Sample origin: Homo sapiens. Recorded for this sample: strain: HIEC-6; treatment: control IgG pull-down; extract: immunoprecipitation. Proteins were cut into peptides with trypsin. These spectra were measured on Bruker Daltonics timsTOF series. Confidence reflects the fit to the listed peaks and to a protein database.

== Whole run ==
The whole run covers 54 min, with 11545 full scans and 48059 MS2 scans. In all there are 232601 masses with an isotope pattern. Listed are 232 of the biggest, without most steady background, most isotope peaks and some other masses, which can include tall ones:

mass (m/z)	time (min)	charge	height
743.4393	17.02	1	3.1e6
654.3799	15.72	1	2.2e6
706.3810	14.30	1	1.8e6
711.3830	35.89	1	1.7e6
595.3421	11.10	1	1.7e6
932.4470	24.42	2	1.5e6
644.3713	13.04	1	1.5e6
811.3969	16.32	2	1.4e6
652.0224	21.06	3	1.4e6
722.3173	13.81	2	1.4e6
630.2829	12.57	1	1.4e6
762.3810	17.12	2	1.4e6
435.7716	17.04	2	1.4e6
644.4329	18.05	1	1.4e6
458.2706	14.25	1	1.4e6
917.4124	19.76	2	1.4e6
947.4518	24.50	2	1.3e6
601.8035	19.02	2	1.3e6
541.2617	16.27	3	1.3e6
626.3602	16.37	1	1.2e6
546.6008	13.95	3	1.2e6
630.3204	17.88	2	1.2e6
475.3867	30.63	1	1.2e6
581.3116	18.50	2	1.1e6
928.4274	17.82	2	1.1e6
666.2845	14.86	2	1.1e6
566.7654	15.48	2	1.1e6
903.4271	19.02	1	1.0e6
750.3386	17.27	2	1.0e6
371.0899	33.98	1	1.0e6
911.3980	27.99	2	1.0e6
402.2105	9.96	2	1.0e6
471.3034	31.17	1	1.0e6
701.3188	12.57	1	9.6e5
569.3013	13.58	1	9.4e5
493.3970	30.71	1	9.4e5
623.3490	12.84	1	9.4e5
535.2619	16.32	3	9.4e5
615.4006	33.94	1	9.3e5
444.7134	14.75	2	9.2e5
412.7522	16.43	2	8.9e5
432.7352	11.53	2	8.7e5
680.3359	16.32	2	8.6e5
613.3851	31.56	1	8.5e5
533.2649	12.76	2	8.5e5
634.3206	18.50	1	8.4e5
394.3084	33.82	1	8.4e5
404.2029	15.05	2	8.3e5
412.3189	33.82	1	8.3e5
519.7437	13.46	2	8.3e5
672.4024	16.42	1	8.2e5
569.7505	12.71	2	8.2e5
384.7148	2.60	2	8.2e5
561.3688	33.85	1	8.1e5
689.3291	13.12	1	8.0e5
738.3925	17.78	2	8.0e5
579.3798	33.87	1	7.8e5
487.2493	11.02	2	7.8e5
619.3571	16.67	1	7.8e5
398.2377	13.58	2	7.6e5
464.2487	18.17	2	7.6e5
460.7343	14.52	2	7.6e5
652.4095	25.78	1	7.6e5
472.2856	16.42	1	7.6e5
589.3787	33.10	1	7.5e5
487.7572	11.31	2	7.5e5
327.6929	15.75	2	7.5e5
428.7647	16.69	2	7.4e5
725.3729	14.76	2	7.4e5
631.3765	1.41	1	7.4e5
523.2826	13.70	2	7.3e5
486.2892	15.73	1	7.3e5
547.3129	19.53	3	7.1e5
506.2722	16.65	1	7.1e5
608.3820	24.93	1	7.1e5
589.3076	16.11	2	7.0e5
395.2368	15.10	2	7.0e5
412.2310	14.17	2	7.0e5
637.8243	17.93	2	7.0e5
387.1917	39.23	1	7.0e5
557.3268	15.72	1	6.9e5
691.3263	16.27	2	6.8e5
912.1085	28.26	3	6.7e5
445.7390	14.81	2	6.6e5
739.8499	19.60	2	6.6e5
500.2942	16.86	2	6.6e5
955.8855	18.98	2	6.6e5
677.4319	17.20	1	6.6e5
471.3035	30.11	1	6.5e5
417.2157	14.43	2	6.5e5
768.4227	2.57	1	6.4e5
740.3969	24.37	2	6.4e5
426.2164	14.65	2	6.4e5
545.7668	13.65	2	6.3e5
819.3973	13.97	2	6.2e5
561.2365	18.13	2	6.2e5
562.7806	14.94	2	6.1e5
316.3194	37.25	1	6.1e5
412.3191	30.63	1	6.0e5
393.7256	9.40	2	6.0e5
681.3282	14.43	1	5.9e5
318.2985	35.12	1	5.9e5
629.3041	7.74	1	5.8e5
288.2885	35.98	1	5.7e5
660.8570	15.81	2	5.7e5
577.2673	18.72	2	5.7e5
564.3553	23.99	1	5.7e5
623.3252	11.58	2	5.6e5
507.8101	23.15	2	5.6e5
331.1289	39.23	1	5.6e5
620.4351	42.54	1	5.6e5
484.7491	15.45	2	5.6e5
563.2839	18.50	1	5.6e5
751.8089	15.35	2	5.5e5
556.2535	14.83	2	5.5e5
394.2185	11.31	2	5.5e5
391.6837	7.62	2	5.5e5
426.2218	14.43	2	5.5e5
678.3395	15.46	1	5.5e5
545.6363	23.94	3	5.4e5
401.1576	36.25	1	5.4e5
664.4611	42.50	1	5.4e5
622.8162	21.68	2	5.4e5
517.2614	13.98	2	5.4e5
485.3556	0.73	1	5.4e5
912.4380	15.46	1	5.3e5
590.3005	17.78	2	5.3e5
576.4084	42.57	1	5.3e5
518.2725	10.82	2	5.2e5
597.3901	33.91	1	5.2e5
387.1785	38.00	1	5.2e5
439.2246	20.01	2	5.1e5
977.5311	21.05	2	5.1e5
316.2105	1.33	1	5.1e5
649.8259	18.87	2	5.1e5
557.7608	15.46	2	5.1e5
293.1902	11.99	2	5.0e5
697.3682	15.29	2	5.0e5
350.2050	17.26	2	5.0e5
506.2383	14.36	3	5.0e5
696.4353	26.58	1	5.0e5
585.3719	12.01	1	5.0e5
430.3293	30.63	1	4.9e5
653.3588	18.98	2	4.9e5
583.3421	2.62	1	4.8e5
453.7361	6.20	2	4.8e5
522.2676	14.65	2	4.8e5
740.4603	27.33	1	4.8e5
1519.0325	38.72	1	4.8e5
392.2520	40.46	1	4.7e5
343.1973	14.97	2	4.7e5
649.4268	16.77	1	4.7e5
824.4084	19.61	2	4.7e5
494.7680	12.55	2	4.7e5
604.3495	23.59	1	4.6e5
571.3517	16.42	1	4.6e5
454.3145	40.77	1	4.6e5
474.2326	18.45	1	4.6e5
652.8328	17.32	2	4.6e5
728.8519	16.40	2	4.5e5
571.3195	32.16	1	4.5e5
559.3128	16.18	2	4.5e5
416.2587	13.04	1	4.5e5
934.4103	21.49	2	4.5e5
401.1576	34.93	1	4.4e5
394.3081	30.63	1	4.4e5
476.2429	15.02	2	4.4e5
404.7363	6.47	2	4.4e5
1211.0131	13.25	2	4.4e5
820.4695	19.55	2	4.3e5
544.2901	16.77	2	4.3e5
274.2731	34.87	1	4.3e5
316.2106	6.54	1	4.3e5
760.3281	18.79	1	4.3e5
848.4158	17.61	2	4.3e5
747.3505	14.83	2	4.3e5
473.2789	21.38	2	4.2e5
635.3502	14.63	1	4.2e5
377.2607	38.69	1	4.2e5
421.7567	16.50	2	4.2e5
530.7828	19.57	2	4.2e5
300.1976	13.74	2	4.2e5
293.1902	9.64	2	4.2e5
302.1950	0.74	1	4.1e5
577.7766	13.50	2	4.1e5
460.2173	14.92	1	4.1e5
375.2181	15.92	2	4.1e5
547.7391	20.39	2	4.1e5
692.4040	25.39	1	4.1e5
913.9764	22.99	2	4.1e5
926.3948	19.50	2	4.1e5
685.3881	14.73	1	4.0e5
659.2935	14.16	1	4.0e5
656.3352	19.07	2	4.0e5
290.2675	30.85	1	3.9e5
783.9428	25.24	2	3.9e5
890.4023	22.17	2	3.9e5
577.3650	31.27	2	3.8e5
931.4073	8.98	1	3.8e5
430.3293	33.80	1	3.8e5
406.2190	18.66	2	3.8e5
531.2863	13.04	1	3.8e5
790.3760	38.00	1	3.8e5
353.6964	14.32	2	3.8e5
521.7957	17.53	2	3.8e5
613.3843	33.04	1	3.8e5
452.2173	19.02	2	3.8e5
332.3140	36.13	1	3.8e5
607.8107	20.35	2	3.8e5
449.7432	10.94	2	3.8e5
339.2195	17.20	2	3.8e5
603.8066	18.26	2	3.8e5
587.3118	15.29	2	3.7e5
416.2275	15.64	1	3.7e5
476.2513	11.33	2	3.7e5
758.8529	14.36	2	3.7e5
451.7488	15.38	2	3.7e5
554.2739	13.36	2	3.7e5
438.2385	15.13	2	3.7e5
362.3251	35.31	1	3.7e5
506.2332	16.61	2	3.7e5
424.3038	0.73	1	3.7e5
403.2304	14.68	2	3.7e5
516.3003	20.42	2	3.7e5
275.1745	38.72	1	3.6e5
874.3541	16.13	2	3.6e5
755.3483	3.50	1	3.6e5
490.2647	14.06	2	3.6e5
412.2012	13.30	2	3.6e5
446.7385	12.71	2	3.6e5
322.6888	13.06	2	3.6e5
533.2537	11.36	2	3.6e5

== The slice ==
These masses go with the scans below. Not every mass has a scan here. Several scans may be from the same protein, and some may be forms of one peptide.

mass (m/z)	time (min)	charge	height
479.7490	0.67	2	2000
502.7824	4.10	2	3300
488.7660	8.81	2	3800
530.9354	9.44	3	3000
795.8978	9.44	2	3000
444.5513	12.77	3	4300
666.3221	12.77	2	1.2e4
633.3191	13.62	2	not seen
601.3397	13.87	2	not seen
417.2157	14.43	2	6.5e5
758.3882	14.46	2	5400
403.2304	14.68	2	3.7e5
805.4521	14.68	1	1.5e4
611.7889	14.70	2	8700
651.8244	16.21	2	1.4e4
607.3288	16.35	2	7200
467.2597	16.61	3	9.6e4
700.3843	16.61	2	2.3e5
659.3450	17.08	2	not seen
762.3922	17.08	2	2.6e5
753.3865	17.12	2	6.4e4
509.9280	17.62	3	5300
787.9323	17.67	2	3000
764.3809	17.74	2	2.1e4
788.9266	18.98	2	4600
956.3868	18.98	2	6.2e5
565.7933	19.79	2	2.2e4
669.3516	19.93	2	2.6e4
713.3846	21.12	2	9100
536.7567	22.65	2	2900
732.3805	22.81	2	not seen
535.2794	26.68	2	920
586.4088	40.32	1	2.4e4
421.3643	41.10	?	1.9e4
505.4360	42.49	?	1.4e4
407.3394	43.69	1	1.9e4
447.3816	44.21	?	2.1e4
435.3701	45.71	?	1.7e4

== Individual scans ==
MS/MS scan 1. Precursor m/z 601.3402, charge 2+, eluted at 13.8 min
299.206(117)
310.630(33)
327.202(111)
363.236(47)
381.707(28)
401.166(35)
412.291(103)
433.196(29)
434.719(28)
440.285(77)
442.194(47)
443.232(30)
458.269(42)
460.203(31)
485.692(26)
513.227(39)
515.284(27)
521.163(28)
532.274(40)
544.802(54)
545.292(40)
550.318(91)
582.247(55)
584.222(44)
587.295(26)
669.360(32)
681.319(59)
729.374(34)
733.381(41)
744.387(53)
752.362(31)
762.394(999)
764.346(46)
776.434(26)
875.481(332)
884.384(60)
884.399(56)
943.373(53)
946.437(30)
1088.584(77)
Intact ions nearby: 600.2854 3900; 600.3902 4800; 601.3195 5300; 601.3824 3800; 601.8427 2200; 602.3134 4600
Annotation: 299.206 [a4]; 327.202 [b4]; 381.707 [y7^2]; 401.166 [internal-PDST]; 412.291 [a5]; 440.285 [b5]; 544.802 [y11^2]; 550.318 [y5]; 744.387 [y7-H2O]; 762.394 [y7]; 875.481 [y8]; 1088.584 [y11]
Likeliest peptide: LGGVLPDSTSKK (90%)
Protein: Pericentrin (PCNT, O95613)

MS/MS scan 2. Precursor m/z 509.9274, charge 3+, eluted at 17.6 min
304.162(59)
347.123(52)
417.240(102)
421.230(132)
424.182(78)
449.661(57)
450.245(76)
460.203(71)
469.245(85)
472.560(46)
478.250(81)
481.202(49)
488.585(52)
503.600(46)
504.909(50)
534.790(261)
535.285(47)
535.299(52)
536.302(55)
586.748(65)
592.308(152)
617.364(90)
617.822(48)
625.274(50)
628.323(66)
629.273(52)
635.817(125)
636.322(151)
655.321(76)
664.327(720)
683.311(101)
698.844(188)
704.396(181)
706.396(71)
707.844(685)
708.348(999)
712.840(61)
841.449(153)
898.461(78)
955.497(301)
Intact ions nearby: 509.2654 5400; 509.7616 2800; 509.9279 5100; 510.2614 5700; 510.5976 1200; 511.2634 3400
Annotation: 304.162 [y2]; 417.240 [y3]; 421.230 [y7^2]; 460.203 [b5]; 469.245 [y9-H2O^2]; 478.250 [y9^2]; 534.790 [y10^2]; 592.308 [y11^2]; 617.364 [y5]; 635.817 [y12^2]; 636.322 [y12^2 isotope]; 655.321 [y13-H2O^2]; 664.327 [y13^2]; 698.844 [y14-H2O^2]; 704.396 [y6]; 707.844 [y14^2]; 708.348 [y14^2 isotope]; 841.449 [y7]; 898.461 [y8]; 955.497 [y9]
Likeliest peptide: LSGSDLGGHSSLLER (99%)
Protein: Pericentrin (PCNT, O95613)

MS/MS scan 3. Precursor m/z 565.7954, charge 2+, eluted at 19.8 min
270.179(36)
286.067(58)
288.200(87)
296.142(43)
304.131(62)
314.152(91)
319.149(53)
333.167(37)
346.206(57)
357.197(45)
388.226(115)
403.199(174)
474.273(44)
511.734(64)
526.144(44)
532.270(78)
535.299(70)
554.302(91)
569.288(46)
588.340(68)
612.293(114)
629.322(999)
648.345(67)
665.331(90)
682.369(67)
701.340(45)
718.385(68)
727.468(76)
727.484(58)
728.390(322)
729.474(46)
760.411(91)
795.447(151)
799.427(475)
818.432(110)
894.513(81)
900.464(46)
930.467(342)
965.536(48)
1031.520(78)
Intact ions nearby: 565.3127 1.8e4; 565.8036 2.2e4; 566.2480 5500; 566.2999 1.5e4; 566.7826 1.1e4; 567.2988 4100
Annotation: 288.200 [y2]; 304.131 [internal-TMA]; 314.152 [b3-H2O]; 403.199 [b4]; 532.270 [y4]; 612.293 [y5-NH3]; 629.322 [y5]; 728.390 [y6]; 799.427 [y7]; 930.467 [y8]; 1031.520 [y9]
Likeliest peptide: VTMAVPEDLR (99%)
Protein: RNA-binding protein FXR2 (FXR2, P51116)
Likely interfering peptide: SKVDEAVAVLQAHQAK (3+), giving 346.206 [y3]; 554.302 [y5]; 795.447 [y7]; 894.513 [y8]

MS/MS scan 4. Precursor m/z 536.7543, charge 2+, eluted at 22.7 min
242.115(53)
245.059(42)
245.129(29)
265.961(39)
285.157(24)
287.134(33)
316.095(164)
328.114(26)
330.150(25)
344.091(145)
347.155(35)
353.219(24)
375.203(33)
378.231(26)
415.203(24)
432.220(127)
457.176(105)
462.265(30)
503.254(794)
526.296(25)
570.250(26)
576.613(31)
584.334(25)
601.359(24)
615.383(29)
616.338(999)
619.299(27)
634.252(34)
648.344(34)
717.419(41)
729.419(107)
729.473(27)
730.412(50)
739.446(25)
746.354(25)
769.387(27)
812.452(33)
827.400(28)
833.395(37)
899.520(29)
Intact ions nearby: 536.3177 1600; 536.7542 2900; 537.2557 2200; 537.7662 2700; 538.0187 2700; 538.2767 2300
Annotation: 245.059 [a2]; 287.134 [y2-NH3]; 316.095 [a3]; 344.091 [b3]; 432.220 [y3]; 457.176 [b4]; 503.254 [y4]; 570.250 [b5]; 616.338 [y5]; 729.419 [y6]
Likeliest peptide: C(pyrocam)EALLAQER (65%)
Protein: Pericentrin (PCNT, O95613), if the peptide is right

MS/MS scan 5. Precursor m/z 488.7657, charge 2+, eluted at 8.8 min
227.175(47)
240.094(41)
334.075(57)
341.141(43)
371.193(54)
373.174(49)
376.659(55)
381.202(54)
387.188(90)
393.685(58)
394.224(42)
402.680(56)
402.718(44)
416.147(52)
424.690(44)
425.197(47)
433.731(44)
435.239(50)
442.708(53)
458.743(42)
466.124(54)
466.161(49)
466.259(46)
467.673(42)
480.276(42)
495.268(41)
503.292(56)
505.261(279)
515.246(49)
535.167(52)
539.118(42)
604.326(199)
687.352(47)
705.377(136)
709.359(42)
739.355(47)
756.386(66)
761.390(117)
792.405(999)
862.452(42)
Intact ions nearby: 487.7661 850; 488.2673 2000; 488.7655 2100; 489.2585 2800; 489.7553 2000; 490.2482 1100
Annotation: 387.188 [y3-NH3]; 505.261 [y4]; 604.326 [y5]; 705.377 [y6]; 792.405 [y7]
Likeliest peptide: ALSTVTQEK (99%)
Protein: Pericentrin (PCNT, O95613)

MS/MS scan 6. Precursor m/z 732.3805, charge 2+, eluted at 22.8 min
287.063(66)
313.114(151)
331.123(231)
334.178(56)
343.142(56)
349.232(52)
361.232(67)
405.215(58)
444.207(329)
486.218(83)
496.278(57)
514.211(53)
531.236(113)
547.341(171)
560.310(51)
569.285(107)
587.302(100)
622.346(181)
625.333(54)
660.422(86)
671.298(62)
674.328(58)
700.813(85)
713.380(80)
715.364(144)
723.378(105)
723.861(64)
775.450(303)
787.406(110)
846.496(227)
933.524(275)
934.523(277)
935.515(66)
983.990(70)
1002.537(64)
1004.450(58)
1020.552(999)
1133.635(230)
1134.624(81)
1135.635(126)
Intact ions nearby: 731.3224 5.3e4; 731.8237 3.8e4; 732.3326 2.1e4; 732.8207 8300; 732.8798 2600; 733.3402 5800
Annotation: 313.114 [b3-H2O]; 331.123 [b3]; 444.207 [b4]; 514.211 [b5-NH3]; 531.236 [b5]; 547.341 [y5]; 622.346 [y12-H2O^2]; 660.422 [y6]; 671.298 [b7-H2O]; 723.378 [p-H2O^2]; 723.861 [p-NH3^2]; 775.450 [y7]; 846.496 [y8]; 933.524 [y9]; 934.523 [y9 isotope]; 1002.537 [y10-H2O]; 1004.450 [b10]; 1020.552 [y10]; 1133.635 [y11]
Likeliest peptide: DSQLSSADLSLISK (99%)
Protein: Protein phosphatase Slingshot homolog 2 (SSH2, Q76I76)

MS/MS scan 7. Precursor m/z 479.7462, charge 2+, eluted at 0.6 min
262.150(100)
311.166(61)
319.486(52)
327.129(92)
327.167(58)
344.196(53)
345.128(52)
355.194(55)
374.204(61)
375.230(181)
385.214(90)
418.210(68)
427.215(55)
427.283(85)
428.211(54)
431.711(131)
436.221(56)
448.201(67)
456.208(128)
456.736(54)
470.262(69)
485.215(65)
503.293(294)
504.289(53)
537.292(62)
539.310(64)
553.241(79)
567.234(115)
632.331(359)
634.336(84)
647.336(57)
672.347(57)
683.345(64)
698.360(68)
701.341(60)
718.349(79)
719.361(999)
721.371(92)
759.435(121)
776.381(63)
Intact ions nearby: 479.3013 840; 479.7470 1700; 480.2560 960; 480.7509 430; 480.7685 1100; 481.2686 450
Annotation: 262.150 [y2]; 327.167 [b3]; 375.230 [y3]; 428.211 [a4]; 456.208 [b4]; 503.293 [y4]; 567.234 [b5-NH3]; 632.331 [y5]; 719.361 [y6]
Likeliest peptide: (pyro)-QKSEQLSR (98%)
Protein: Pericentrin (PCNT, O95613)

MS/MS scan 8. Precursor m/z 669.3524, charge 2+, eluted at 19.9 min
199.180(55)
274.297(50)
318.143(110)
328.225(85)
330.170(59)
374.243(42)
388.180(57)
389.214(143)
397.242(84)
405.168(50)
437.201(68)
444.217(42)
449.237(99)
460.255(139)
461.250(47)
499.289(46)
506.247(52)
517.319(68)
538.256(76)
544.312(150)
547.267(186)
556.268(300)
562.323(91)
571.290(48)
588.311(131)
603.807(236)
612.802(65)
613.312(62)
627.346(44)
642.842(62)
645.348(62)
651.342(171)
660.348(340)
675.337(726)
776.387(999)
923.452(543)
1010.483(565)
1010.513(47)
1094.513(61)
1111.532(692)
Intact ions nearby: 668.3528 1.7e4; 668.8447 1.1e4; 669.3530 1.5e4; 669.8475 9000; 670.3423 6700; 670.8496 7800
Annotation: 199.180 [a2]; 328.225 [b3]; 388.180 [internal-TSQA]; 389.214 [y3]; 397.242 [b4-H2O]; 437.201 [internal-TSFT]; 449.237 [internal-LTSF]; 460.255 [y4]; 544.312 [b5-H2O]; 547.267 [y10-H2O^2]; 556.268 [y10^2]; 562.323 [b5]; 571.290 [y5-NH3]; 588.311 [y5]; 603.807 [y11-H2O^2]; 645.348 [b6-H2O]; 660.348 [p-H2O^2]; 675.337 [y6]; 776.387 [y7]; 923.452 [y8]; 1010.483 [y9]; 1094.513 [y10-NH3]; 1111.532 [y10]
Likeliest peptide: LLTSFTSQAVDR (99%)
Protein: Pericentrin (PCNT, O95613)

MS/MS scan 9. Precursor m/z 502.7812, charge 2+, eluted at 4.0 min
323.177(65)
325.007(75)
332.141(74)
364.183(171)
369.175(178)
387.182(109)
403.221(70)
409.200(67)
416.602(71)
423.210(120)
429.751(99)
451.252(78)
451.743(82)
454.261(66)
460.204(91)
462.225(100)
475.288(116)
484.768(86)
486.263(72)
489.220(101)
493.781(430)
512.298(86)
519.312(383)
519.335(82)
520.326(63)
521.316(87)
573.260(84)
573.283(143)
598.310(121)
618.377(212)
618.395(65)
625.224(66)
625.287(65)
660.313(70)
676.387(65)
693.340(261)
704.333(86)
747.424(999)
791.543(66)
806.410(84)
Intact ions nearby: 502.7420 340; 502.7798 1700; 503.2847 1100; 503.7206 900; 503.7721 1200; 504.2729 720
Annotation: 364.183 [b7-H2O^2]; 369.175 [b3-H2O]; 387.182 [b3]; 429.751 [y8-NH3^2]; 486.263 [b4]; 493.781 [p-H2O^2]; 519.312 [y5]; 573.283 [b5]; 618.377 [y6]; 747.424 [y7]
Likeliest peptide: EKEVSATLK (98%)
Protein: Pericentrin (PCNT, O95613)

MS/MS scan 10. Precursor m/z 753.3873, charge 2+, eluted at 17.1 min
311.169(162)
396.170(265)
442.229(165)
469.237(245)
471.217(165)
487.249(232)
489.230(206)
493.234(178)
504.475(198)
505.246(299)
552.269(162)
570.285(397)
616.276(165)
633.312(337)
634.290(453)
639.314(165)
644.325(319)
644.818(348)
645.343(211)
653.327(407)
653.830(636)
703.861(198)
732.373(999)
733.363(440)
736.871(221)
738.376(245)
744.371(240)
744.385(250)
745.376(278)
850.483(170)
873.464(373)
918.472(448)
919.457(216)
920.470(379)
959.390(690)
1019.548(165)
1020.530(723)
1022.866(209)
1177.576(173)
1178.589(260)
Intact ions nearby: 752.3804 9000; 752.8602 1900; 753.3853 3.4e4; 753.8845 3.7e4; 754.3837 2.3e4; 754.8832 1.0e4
Annotation: 311.169 [b3-H2O]; 469.237 [b5-H2O]; 487.249 [b5]; 505.246 [y4]; 552.269 [y10-NH3^2]; 570.285 [b6-H2O]; 616.276 [y5-NH3]; 633.312 [y5]; 644.325 [y12-H2O^2]; 644.818 [y12-NH3^2]; 653.327 [y12^2]; 653.830 [y12^2 isotope]; 703.861 [y13^2]; 732.373 [y6]; 744.385 [p-H2O^2]; 873.464 [b9]; 918.472 [y8]; 1177.576 [y11]
Likeliest peptide: VTQGTTSVVQS(-h2o)FNR (85%)

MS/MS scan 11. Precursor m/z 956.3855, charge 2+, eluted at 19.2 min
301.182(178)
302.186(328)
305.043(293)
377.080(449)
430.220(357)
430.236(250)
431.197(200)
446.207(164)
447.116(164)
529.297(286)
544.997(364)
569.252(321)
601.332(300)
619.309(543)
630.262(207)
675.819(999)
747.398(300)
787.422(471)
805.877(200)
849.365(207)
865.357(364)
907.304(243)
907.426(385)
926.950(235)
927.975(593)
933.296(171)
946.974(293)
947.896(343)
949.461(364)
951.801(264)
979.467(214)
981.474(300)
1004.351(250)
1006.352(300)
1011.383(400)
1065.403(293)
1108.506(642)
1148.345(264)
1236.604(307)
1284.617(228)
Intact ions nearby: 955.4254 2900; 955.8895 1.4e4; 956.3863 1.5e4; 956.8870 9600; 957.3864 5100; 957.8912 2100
Annotation: none
Likeliest peptide: unidentified

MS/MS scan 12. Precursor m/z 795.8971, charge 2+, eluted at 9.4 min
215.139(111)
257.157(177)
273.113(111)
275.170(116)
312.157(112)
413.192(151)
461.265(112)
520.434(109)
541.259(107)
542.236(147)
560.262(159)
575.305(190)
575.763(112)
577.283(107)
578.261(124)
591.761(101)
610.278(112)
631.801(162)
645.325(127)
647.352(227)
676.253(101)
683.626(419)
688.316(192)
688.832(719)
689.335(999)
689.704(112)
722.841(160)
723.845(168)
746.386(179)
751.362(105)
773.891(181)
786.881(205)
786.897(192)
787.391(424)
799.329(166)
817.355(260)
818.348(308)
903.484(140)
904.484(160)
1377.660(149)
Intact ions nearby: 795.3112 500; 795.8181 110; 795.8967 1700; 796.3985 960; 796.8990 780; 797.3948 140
Annotation: 215.139 [b2]; 257.157 [y2-H2O]; 275.170 [y2]; 461.265 [y4]; 542.236 [b5-H2O]; 560.262 [b5]; 575.305 [y5]; 645.325 [y11^2]; 688.316 [b6]; 688.832 [y12^2]; 689.335 [y12^2 isotope]; 722.841 [b13^2]; 786.897 [p-H2O^2]; 787.391 [p-NH3^2]; 799.329 [b7-H2O]; 817.355 [b7]; 903.484 [y8]; 904.484 [y8 isotope]
Likeliest peptide: TLSEEQEKANSVQK (99%)
Protein: Pericentrin (PCNT, O95613)

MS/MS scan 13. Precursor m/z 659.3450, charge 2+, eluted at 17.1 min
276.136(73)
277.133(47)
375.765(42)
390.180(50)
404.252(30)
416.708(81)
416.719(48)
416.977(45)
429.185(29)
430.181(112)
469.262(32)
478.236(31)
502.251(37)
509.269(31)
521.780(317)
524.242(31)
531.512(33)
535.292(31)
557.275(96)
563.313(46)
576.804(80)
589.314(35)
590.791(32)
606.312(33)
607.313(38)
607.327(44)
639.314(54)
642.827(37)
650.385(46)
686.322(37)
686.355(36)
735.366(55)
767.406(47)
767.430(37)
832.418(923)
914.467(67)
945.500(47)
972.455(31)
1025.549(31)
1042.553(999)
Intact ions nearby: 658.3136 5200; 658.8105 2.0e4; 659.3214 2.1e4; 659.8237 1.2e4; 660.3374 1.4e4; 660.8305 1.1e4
Annotation: 276.136 [b2]; 404.252 [y3]; 416.719 [y7^2]; 429.185 [internal-PEAM]; 521.780 [b9^2]; 535.292 [y4]; 557.275 [internal-PEAMK]; 576.804 [y10-H2O^2]; 686.322 [internal-PEAMKE]; 735.366 [y6]; 832.418 [y7]; 945.500 [y8]; 1025.549 [y9-NH3]; 1042.553 [b9]
Likeliest peptide: FQPLPEAMKEK (99%)
Protein: Pericentrin (PCNT, O95613)

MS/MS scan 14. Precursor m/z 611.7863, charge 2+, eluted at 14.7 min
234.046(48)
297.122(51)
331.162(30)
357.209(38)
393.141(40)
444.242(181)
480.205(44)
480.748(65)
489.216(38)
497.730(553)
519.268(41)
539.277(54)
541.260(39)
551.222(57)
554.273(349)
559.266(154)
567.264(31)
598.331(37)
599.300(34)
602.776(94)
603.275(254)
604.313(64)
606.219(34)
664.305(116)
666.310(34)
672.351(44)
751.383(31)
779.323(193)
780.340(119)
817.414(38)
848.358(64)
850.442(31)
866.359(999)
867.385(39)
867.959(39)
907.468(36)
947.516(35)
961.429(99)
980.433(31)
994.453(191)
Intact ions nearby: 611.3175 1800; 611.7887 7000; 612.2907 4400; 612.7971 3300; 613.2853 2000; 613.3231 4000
Annotation: 357.209 [b3]; 444.242 [b4]; 489.216 [y8-NH3^2]; 497.730 [y8^2]; 541.260 [b5-H2O]; 551.222 [y4]; 554.273 [y9^2]; 559.266 [b5]; 602.776 [p-H2O^2]; 603.275 [p-NH3^2]; 664.305 [y5]; 672.351 [b6]; 779.323 [y6]; 848.358 [y7-H2O]; 866.359 [y7]; 961.429 [b8]; 994.453 [y8]
Likeliest peptide: DLKSDLC(cam)ESR (99%)
Protein: Pericentrin (PCNT, O95613)

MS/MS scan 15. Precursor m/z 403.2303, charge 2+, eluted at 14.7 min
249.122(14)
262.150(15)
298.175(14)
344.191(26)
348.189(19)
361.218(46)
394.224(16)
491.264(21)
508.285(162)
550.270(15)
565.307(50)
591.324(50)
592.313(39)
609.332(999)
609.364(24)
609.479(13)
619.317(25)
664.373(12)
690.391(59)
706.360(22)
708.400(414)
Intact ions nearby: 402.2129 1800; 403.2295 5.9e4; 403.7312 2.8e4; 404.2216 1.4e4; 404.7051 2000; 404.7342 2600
Annotation: 249.122 [internal-TF]; 262.150 [y2]; 298.175 [b3]; 344.191 [y3-NH3]; 348.189 [internal-VTF]; 361.218 [y3]; 394.224 [p-H2O^2]; 491.264 [y4-NH3]; 508.285 [y4]; 591.324 [y5-H2O]; 609.332 [y5]; 690.391 [y6-H2O]; 708.400 [y6]
Likeliest peptide: PVTFVSR (99%)

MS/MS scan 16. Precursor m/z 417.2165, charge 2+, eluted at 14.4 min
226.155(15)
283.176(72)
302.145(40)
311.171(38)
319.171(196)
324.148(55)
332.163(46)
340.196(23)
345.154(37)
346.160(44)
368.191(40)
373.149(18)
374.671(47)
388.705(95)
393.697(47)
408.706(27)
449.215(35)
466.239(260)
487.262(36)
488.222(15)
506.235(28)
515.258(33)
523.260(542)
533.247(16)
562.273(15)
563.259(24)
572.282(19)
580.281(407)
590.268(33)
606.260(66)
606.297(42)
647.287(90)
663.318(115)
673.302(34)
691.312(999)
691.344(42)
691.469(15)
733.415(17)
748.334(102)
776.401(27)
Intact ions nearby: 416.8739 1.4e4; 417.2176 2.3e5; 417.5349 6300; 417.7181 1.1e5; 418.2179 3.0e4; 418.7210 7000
Annotation: 226.155 [a3]; 283.176 [a4]; 302.145 [y3-NH3]; 311.171 [b4]; 319.171 [y3]; 332.163 [y7^2]; 340.196 [a5]; 345.154 [internal-T(-h2o)GGF]; 368.191 [b5]; 388.705 [y8^2]; 408.706 [p-NH3^2]; 449.215 [y4-NH3]; 466.239 [y4]; 487.262 [a6]; 506.235 [y5-NH3]; 515.258 [b6]; 523.260 [y5]; 562.273 [y6-H2O]; 563.259 [y6-NH3]; 572.282 [b7]; 580.281 [y6]; 663.318 [y7]; 776.401 [y8]
Likeliest peptide: GLT(-h2o)GGFGSR (90%)

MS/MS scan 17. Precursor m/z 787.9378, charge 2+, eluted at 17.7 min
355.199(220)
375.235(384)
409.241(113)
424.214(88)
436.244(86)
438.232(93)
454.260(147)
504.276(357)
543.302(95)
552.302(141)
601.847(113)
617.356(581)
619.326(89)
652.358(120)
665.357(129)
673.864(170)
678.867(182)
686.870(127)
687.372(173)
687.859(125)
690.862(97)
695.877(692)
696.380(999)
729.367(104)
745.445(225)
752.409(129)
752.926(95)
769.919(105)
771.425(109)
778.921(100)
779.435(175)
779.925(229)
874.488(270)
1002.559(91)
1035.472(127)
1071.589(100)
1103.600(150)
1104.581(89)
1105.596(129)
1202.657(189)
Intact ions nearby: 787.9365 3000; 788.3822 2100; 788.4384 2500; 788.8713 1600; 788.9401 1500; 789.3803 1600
Annotation: 355.199 [b4-H2O]; 375.235 [y3]; 454.260 [b5-H2O]; 504.276 [y4]; 543.302 [y9-H2O^2]; 552.302 [y9^2]; 601.847 [y10^2]; 617.356 [y5]; 652.358 [y11^2]; 686.870 [y12-H2O^2]; 687.372 [y12-NH3^2]; 695.877 [y12^2]; 696.380 [y12^2 isotope]; 745.445 [y6]; 752.409 [y13^2]; 778.921 [p-H2O^2]; 779.435 [p-NH3^2]; 874.488 [y7]; 1002.559 [y8]; 1071.589 [b10]; 1103.600 [y9]; 1202.657 [y10]
Likeliest peptide: ALSTVTQEKLELSR (99%)
Protein: Pericentrin (PCNT, O95613)

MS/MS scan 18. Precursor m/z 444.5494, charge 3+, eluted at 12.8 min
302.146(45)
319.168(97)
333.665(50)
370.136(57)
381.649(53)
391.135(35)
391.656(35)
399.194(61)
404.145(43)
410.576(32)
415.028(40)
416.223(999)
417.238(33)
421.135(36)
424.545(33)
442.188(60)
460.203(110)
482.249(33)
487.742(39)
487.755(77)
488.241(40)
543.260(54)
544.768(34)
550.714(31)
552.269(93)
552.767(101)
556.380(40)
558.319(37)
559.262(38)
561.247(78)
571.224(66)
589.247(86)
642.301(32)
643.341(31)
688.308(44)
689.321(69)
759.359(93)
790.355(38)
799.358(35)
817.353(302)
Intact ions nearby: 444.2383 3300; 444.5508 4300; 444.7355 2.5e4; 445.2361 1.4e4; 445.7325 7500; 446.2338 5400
Annotation: 302.146 [y3-NH3]; 319.168 [y3]; 399.194 [y4-NH3]; 416.223 [y4]; 460.203 [internal-ESKD]; 487.755 [y9^2]; 543.260 [y10-H2O^2]; 552.269 [y10^2]; 552.767 [y10^2 isotope]; 688.308 [b6]; 759.359 [y7]; 799.358 [b7-H2O]; 817.353 [b7]
Likeliest peptide: DLESKDEVPGSR (99%)
Protein: Pericentrin (PCNT, O95613)

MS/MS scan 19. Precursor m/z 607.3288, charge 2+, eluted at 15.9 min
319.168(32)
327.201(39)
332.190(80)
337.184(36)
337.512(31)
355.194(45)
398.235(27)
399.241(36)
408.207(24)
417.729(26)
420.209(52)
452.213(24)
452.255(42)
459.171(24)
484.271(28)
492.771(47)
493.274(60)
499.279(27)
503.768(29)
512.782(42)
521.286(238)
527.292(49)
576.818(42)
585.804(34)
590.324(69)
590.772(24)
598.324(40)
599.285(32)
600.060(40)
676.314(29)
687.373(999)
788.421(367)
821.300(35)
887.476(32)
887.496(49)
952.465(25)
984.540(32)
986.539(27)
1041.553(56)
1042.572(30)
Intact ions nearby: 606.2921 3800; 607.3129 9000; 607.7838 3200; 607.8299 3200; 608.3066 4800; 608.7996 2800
Annotation: 319.168 [y3]; 355.194 [internal-GPVT]; 484.271 [y10-NH3^2]; 492.771 [y10^2]; 512.782 [y11-NH3^2]; 521.286 [y11^2]; 527.292 [b6]; 590.324 [y6]; 598.324 [p-H2O^2]; 687.373 [y7]; 788.421 [y8]; 887.496 [y9]; 984.540 [y10]; 1041.553 [y11]
Likeliest peptide: TAGPVTPASISGR (99%)
Protein: Pericentrin (PCNT, O95613)

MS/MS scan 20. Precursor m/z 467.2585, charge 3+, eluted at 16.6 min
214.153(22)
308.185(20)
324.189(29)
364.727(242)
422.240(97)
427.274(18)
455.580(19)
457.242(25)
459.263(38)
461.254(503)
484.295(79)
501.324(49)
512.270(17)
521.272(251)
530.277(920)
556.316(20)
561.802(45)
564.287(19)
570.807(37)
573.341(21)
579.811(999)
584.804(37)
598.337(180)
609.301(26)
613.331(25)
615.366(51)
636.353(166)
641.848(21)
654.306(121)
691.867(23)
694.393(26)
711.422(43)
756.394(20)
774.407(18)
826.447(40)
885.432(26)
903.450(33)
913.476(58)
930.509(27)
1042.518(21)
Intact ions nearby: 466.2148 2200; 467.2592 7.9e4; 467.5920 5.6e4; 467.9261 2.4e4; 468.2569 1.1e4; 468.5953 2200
Annotation: 214.153 [a2]; 308.185 [y5^2]; 324.189 [b3-NH3]; 364.727 [y6^2]; 422.240 [y7^2]; 427.274 [y3-NH3]; 457.242 [y8-NH3^2]; 461.254 [p-H2O^3]; 484.295 [y4-NH3]; 501.324 [y4]; 521.272 [y9-H2O^2]; 530.277 [y9^2]; 570.807 [y10-H2O^2]; 579.811 [y10^2]; 598.337 [y5-NH3]; 613.331 [b11^2]; 615.366 [y5]; 636.353 [y11^2]; 654.306 [b6-H2O]; 711.422 [y6-NH3]; 826.447 [y7-NH3]; 913.476 [y8-NH3]; 930.509 [y8]; 1042.518 [y9-NH3]
Likeliest peptide: QLVESDINGLRR (99%)

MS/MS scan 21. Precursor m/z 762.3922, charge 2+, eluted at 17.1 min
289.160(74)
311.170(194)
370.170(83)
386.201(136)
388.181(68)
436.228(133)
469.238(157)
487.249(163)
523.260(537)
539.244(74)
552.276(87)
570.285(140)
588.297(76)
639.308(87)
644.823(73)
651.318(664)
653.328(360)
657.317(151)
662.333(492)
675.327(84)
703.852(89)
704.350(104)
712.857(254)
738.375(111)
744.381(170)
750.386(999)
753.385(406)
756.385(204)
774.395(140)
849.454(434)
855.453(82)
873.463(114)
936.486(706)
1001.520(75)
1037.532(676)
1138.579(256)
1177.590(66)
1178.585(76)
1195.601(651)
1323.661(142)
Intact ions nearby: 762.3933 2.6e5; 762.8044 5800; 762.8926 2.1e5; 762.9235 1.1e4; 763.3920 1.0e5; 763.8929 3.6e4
Compared with scan 10, the neutral mass is about 18.01 Da heavier. Shared peaks include scan 10's b5 and b9. Moved by the same mass: scan 10's y4 to 523.260, y5 to 651.318, y6 to 750.386, y8 to 936.486, y11 to 1195.601.
Annotation: 289.160 [y2]; 311.170 [b3-H2O]; 386.201 [b4]; 388.181 [internal-TQGT]; 436.228 [y3]; 469.238 [b5-H2O]; 487.249 [b5]; 523.260 [y4]; 570.285 [b6-H2O]; 588.297 [b6]; 651.318 [y5]; 653.328 [y12-H2O^2]; 657.317 [b7-H2O]; 662.333 [y12^2]; 675.327 [b7]; 703.852 [y13-H2O^2]; 704.350 [y13-NH3^2]; 712.857 [y13^2]; 750.386 [y6]; 753.385 [p-H2O^2]; 756.385 [b8-H2O]; 774.395 [b8]; 849.454 [y7]; 855.453 [b9-H2O]; 873.463 [b9]; 936.486 [y8]; 1001.520 [b10]; 1037.532 [y9]; 1138.579 [y10]; 1177.590 [y11-H2O]; 1178.585 [y11-NH3]; 1195.601 [y11]; 1323.661 [y12]
Likeliest peptide: VTQGTTSVVQSFNR (99%)

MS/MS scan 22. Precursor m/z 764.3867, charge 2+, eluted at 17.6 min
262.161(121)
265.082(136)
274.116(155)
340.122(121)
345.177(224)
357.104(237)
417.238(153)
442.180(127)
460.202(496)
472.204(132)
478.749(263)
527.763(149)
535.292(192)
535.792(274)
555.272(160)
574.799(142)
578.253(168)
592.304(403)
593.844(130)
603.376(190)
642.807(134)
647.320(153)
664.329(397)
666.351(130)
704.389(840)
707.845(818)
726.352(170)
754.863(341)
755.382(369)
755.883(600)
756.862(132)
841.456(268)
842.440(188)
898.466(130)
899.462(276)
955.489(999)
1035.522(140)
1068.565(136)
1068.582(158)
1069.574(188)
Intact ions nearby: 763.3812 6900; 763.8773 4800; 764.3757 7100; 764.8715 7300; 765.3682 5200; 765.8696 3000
Same neutral mass as scan 2, at another charge and at about the same time. Recurring here: that scan's y3, y6, y7, y8, y9, y11^2, y13^2 and y14^2.
Annotation: 345.177 [b4]; 417.238 [y3]; 460.202 [b5]; 555.272 [b6-H2O]; 592.304 [y11^2]; 664.329 [y13^2]; 704.389 [y6]; 707.845 [y14^2]; 755.382 [p-H2O^2]; 755.883 [p-NH3^2]; 841.456 [y7]; 898.466 [y8]; 955.489 [y9]; 1068.582 [y10]
Likeliest peptide: LSGSDLGGHSSLLER (99%)
Protein: Pericentrin (PCNT, O95613)

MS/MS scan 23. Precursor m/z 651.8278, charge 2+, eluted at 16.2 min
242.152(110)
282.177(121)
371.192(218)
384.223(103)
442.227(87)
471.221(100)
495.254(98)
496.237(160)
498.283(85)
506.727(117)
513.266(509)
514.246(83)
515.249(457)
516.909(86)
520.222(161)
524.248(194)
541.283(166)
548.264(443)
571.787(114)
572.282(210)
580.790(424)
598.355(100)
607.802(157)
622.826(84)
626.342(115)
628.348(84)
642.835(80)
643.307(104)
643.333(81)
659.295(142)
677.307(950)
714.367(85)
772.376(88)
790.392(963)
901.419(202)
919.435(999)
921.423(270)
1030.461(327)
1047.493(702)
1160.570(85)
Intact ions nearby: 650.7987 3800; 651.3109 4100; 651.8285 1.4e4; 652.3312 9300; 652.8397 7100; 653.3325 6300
Annotation: 371.192 [internal-LQE]; 384.223 [b4]; 442.227 [internal-ALQE]; 495.254 [b5-H2O]; 496.237 [b5-NH3]; 513.266 [b5]; 515.249 [y9-H2O^2]; 524.248 [y9^2]; 548.264 [y5]; 571.787 [y10-H2O^2]; 572.282 [y10-NH3^2]; 580.790 [y10^2]; 598.355 [a6]; 607.802 [y11-NH3^2]; 626.342 [b6]; 643.307 [p-NH3^2]; 659.295 [y6-H2O]; 677.307 [y6]; 772.376 [y7-H2O]; 790.392 [y7]; 901.419 [y8-H2O]; 919.435 [y8]; 1030.461 [y9-NH3]; 1047.493 [y9]; 1160.570 [y10]
Likeliest peptide: AALQELESEQGK (99%)
Protein: Pericentrin (PCNT, O95613)

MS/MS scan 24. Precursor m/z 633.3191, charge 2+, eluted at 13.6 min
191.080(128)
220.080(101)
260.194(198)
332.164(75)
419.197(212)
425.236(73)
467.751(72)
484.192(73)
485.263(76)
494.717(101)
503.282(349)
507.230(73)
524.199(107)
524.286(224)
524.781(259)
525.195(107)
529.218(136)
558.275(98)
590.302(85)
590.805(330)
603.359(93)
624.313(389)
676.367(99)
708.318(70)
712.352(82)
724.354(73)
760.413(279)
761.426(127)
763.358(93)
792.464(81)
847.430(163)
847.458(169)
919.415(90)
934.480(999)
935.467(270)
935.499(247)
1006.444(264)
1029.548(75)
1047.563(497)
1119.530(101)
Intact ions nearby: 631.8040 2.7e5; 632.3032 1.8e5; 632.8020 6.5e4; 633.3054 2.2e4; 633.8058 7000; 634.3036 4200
Annotation: 260.194 [y2]; 332.164 [b3]; 419.197 [b4]; 467.751 [y8^2]; 485.263 [y4-H2O]; 494.717 [b9-H2O^2]; 503.282 [y4]; 524.286 [y9^2]; 624.313 [p-H2O^2]; 760.413 [y6]; 763.358 [b7]; 847.458 [y7]; 934.480 [y8]; 1006.444 [b9]; 1029.548 [y9-H2O]; 1047.563 [y9]; 1119.530 [b10]
Likeliest peptide: SMLSSKENELK (99%)
Protein: Pericentrin (PCNT, O95613)

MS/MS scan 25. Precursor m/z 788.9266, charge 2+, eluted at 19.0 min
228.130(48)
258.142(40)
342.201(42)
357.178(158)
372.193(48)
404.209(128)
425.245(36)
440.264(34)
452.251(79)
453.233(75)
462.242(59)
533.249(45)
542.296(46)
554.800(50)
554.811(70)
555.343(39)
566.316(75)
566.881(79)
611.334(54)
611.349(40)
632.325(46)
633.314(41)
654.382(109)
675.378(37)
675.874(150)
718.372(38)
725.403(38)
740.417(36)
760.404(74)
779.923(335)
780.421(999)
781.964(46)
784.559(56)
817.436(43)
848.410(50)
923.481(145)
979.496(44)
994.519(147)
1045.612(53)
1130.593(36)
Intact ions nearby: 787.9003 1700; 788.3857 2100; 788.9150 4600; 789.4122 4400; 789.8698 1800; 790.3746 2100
Annotation: 228.130 [b2]; 258.142 [y2-H2O]; 342.201 [internal-VEL]; 357.178 [b3]; 404.209 [y3]; 452.251 [b4-H2O]; 453.233 [b4-NH3]; 462.242 [y7^2]; 533.249 [y4]; 566.316 [b5-NH3]; 632.325 [y5]; 654.382 [b6]; 675.378 [y11^2]; 779.923 [p-H2O^2]; 780.421 [p-NH3^2]; 817.436 [b7]; 923.481 [y7]; 994.519 [y8]
Likeliest peptide: QVELLAYKVEQEK (99%)
Protein: Pericentrin (PCNT, O95613)

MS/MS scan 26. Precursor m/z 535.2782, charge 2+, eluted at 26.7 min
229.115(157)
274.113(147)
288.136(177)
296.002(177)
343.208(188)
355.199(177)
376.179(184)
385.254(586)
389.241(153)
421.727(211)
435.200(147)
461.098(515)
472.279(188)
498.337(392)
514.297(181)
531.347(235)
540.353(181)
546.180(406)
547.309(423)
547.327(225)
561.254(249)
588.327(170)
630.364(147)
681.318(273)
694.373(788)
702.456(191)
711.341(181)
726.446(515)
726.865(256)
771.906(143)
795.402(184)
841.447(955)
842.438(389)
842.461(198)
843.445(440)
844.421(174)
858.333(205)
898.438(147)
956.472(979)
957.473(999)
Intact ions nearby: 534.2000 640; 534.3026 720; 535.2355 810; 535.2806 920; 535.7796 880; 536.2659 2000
Annotation: 229.115 [b2]; 389.241 [y3]; 547.309 [y5]; 681.318 [b6]; 694.373 [y6]; 841.447 [y7]; 956.472 [y8]; 957.473 [y8 isotope]
Likeliest peptide: IDFFSALEK (99%)
Protein: Protein phosphatase Slingshot homolog 2 (SSH2, Q76I76)

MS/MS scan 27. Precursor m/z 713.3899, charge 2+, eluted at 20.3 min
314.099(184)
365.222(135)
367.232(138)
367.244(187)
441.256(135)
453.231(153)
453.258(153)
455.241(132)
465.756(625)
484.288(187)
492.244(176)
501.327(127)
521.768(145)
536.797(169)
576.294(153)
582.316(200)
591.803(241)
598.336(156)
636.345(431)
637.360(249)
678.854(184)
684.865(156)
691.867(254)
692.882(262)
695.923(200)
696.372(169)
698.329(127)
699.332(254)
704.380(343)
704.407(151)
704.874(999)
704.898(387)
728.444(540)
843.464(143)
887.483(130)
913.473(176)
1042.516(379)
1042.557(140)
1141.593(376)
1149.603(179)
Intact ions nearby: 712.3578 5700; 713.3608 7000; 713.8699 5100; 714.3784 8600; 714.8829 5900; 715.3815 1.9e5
Annotation: 367.232 [b3]; 441.256 [internal-NGLR]; 465.756 [y8^2]; 484.288 [y4-NH3]; 501.327 [y4]; 521.768 [y9-NH3^2]; 598.336 [y5-NH3]; 636.345 [y11^2]; 698.329 [b6]; 704.380 [p-H2O^2]; 704.874 [p-NH3^2]; 728.444 [y6]; 843.464 [y7]; 913.473 [y8-NH3]; 1042.516 [y9-NH3]; 1141.593 [y10-NH3]
Likeliest peptide: (+26)-QLVESDINGLRR (85%)

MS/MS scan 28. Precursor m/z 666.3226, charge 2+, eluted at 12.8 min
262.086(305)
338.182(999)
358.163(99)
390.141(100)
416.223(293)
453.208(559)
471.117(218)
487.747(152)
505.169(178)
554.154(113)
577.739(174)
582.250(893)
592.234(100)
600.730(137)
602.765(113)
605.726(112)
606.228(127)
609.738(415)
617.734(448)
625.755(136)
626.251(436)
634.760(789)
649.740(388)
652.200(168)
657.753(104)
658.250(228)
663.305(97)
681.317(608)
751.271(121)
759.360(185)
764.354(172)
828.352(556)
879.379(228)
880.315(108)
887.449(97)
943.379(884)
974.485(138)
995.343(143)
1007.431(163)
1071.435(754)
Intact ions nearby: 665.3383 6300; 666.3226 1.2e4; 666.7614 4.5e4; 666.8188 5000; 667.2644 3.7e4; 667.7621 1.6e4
Same neutral mass as scan 18, in a different charge state and at about the same time. Recurring here: that scan's y4, y7 and y9^2.
Annotation: 358.163 [b3]; 416.223 [y4]; 487.747 [y9^2]; 759.360 [y7]; 887.449 [y8]; 974.485 [y9]
Likeliest peptide: DLESKDEVPGSR (90%)
Protein: Pericentrin (PCNT, O95613)
Likely interfering peptide: NM(ox)QDM(ox)VEDYR (2+), giving 262.086 [b2]; 338.182 [y2]; 390.141 [b3]; 453.208 [y3]; 505.169 [b4]; 582.250 [y4]; 652.200 [b5]; 681.317 [y5]; 751.271 [b6]; 828.352 [y6]; 880.315 [b7]; 943.379 [y7]; 995.343 [b8]; 1071.435 [y8]

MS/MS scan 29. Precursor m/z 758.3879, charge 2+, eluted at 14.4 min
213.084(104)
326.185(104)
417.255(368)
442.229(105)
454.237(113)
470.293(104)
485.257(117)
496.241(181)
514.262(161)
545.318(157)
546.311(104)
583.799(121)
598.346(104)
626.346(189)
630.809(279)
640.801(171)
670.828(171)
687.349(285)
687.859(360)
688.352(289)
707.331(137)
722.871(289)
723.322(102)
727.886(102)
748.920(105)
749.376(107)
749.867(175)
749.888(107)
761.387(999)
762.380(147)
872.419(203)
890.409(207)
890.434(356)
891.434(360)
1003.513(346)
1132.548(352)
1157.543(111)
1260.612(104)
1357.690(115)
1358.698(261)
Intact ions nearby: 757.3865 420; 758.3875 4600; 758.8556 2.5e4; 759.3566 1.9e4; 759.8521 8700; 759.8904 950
Relative to scan 23, this peptide measures about 213.12 Da heavier. The peaks in common include that scan's b6. Moved by the same mass: scan 23's y5 to 761.387 (y7 here), y6 to 890.434 (y8 here), y7 to 1003.513 (y9 here), y8 to 1132.548 (y10 here), y9 to 1260.612 (y11 here).
Annotation: 417.255 [y4]; 442.229 [internal-ALQE]; 496.241 [b5-NH3]; 545.318 [y5]; 626.346 [b6]; 630.809 [y11^2]; 687.349 [y12^2]; 722.871 [y13^2]; 749.376 [p-H2O^2]; 761.387 [y7]; 872.419 [y8-H2O]; 890.434 [y8]; 891.434 [y8 isotope]; 1003.513 [y9]; 1132.548 [y10]; 1260.612 [y11]
Likeliest peptide: AALQELESEQGKGR (99%)
Protein: Pericentrin (PCNT, O95613)

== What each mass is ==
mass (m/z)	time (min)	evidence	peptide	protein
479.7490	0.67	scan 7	(pyro)-QKSEQLSR	PCNT
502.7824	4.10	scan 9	EKEVSATLK	PCNT
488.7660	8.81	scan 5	ALSTVTQEK	PCNT
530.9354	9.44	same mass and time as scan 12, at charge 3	TLSEEQEKANSVQK	PCNT
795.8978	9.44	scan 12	TLSEEQEKANSVQK	PCNT
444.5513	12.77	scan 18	DLESKDEVPGSR	PCNT
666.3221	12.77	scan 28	DLESKDEVPGSR	PCNT
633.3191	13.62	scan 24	SMLSSKENELK	PCNT
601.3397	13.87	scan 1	LGGVLPDSTSKK	PCNT
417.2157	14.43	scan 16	GLT(-h2o)GGFGSR	-
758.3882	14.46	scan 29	AALQELESEQGKGR	PCNT
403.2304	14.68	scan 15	PVTFVSR	-
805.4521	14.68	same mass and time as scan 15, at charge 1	PVTFVSR	-
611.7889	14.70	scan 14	DLKSDLC(cam)ESR	PCNT
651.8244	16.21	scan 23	AALQELESEQGK	PCNT
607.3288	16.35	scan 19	TAGPVTPASISGR	PCNT
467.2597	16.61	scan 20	QLVESDINGLRR	-
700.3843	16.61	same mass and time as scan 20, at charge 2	QLVESDINGLRR	-
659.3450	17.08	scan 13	FQPLPEAMKEK	PCNT
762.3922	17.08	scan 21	VTQGTTSVVQSFNR	-
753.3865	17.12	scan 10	VTQGTTSVVQS(-h2o)FNR	-
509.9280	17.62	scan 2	LSGSDLGGHSSLLER	PCNT
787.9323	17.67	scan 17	ALSTVTQEKLELSR	PCNT
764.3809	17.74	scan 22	LSGSDLGGHSSLLER	PCNT
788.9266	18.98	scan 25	QVELLAYKVEQEK	PCNT
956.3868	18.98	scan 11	unknown	-
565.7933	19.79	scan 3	VTMAVPEDLR	FXR2
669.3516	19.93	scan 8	LLTSFTSQAVDR	PCNT
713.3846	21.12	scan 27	(+26)-QLVESDINGLRR	-
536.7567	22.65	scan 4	C(pyrocam)EALLAQER (uncertain)	PCNT, if the peptide is right
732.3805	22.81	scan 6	DSQLSSADLSLISK	SSH2
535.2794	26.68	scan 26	IDFFSALEK	SSH2
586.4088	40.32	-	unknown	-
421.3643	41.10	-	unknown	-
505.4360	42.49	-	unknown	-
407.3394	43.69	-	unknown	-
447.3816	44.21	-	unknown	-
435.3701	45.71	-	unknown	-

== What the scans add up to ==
- Scans 1, 2, 5, 7, 8, 9, 12, 13, 14, 17, 18, 19, 22, 23, 24, 25, 28 and 29: 16 peptides of Pericentrin (PCNT, O95613). These scans cover residues 2362-2385, 2476-2490, 2563-2575, 2584-2597, 2608-2625, 2639-2663, 2836-2844, 2940-2951, 2988-2999, 3058-3071 and 3317-3328 of its 3336 residues. Scan 4 may belong here too.
- Scans 6 and 26: 2 peptides of Protein phosphatase Slingshot homolog 2 (SSH2, Q76I76). These scans cover residues 650-658 and 1178-1191 of its 1423 residues.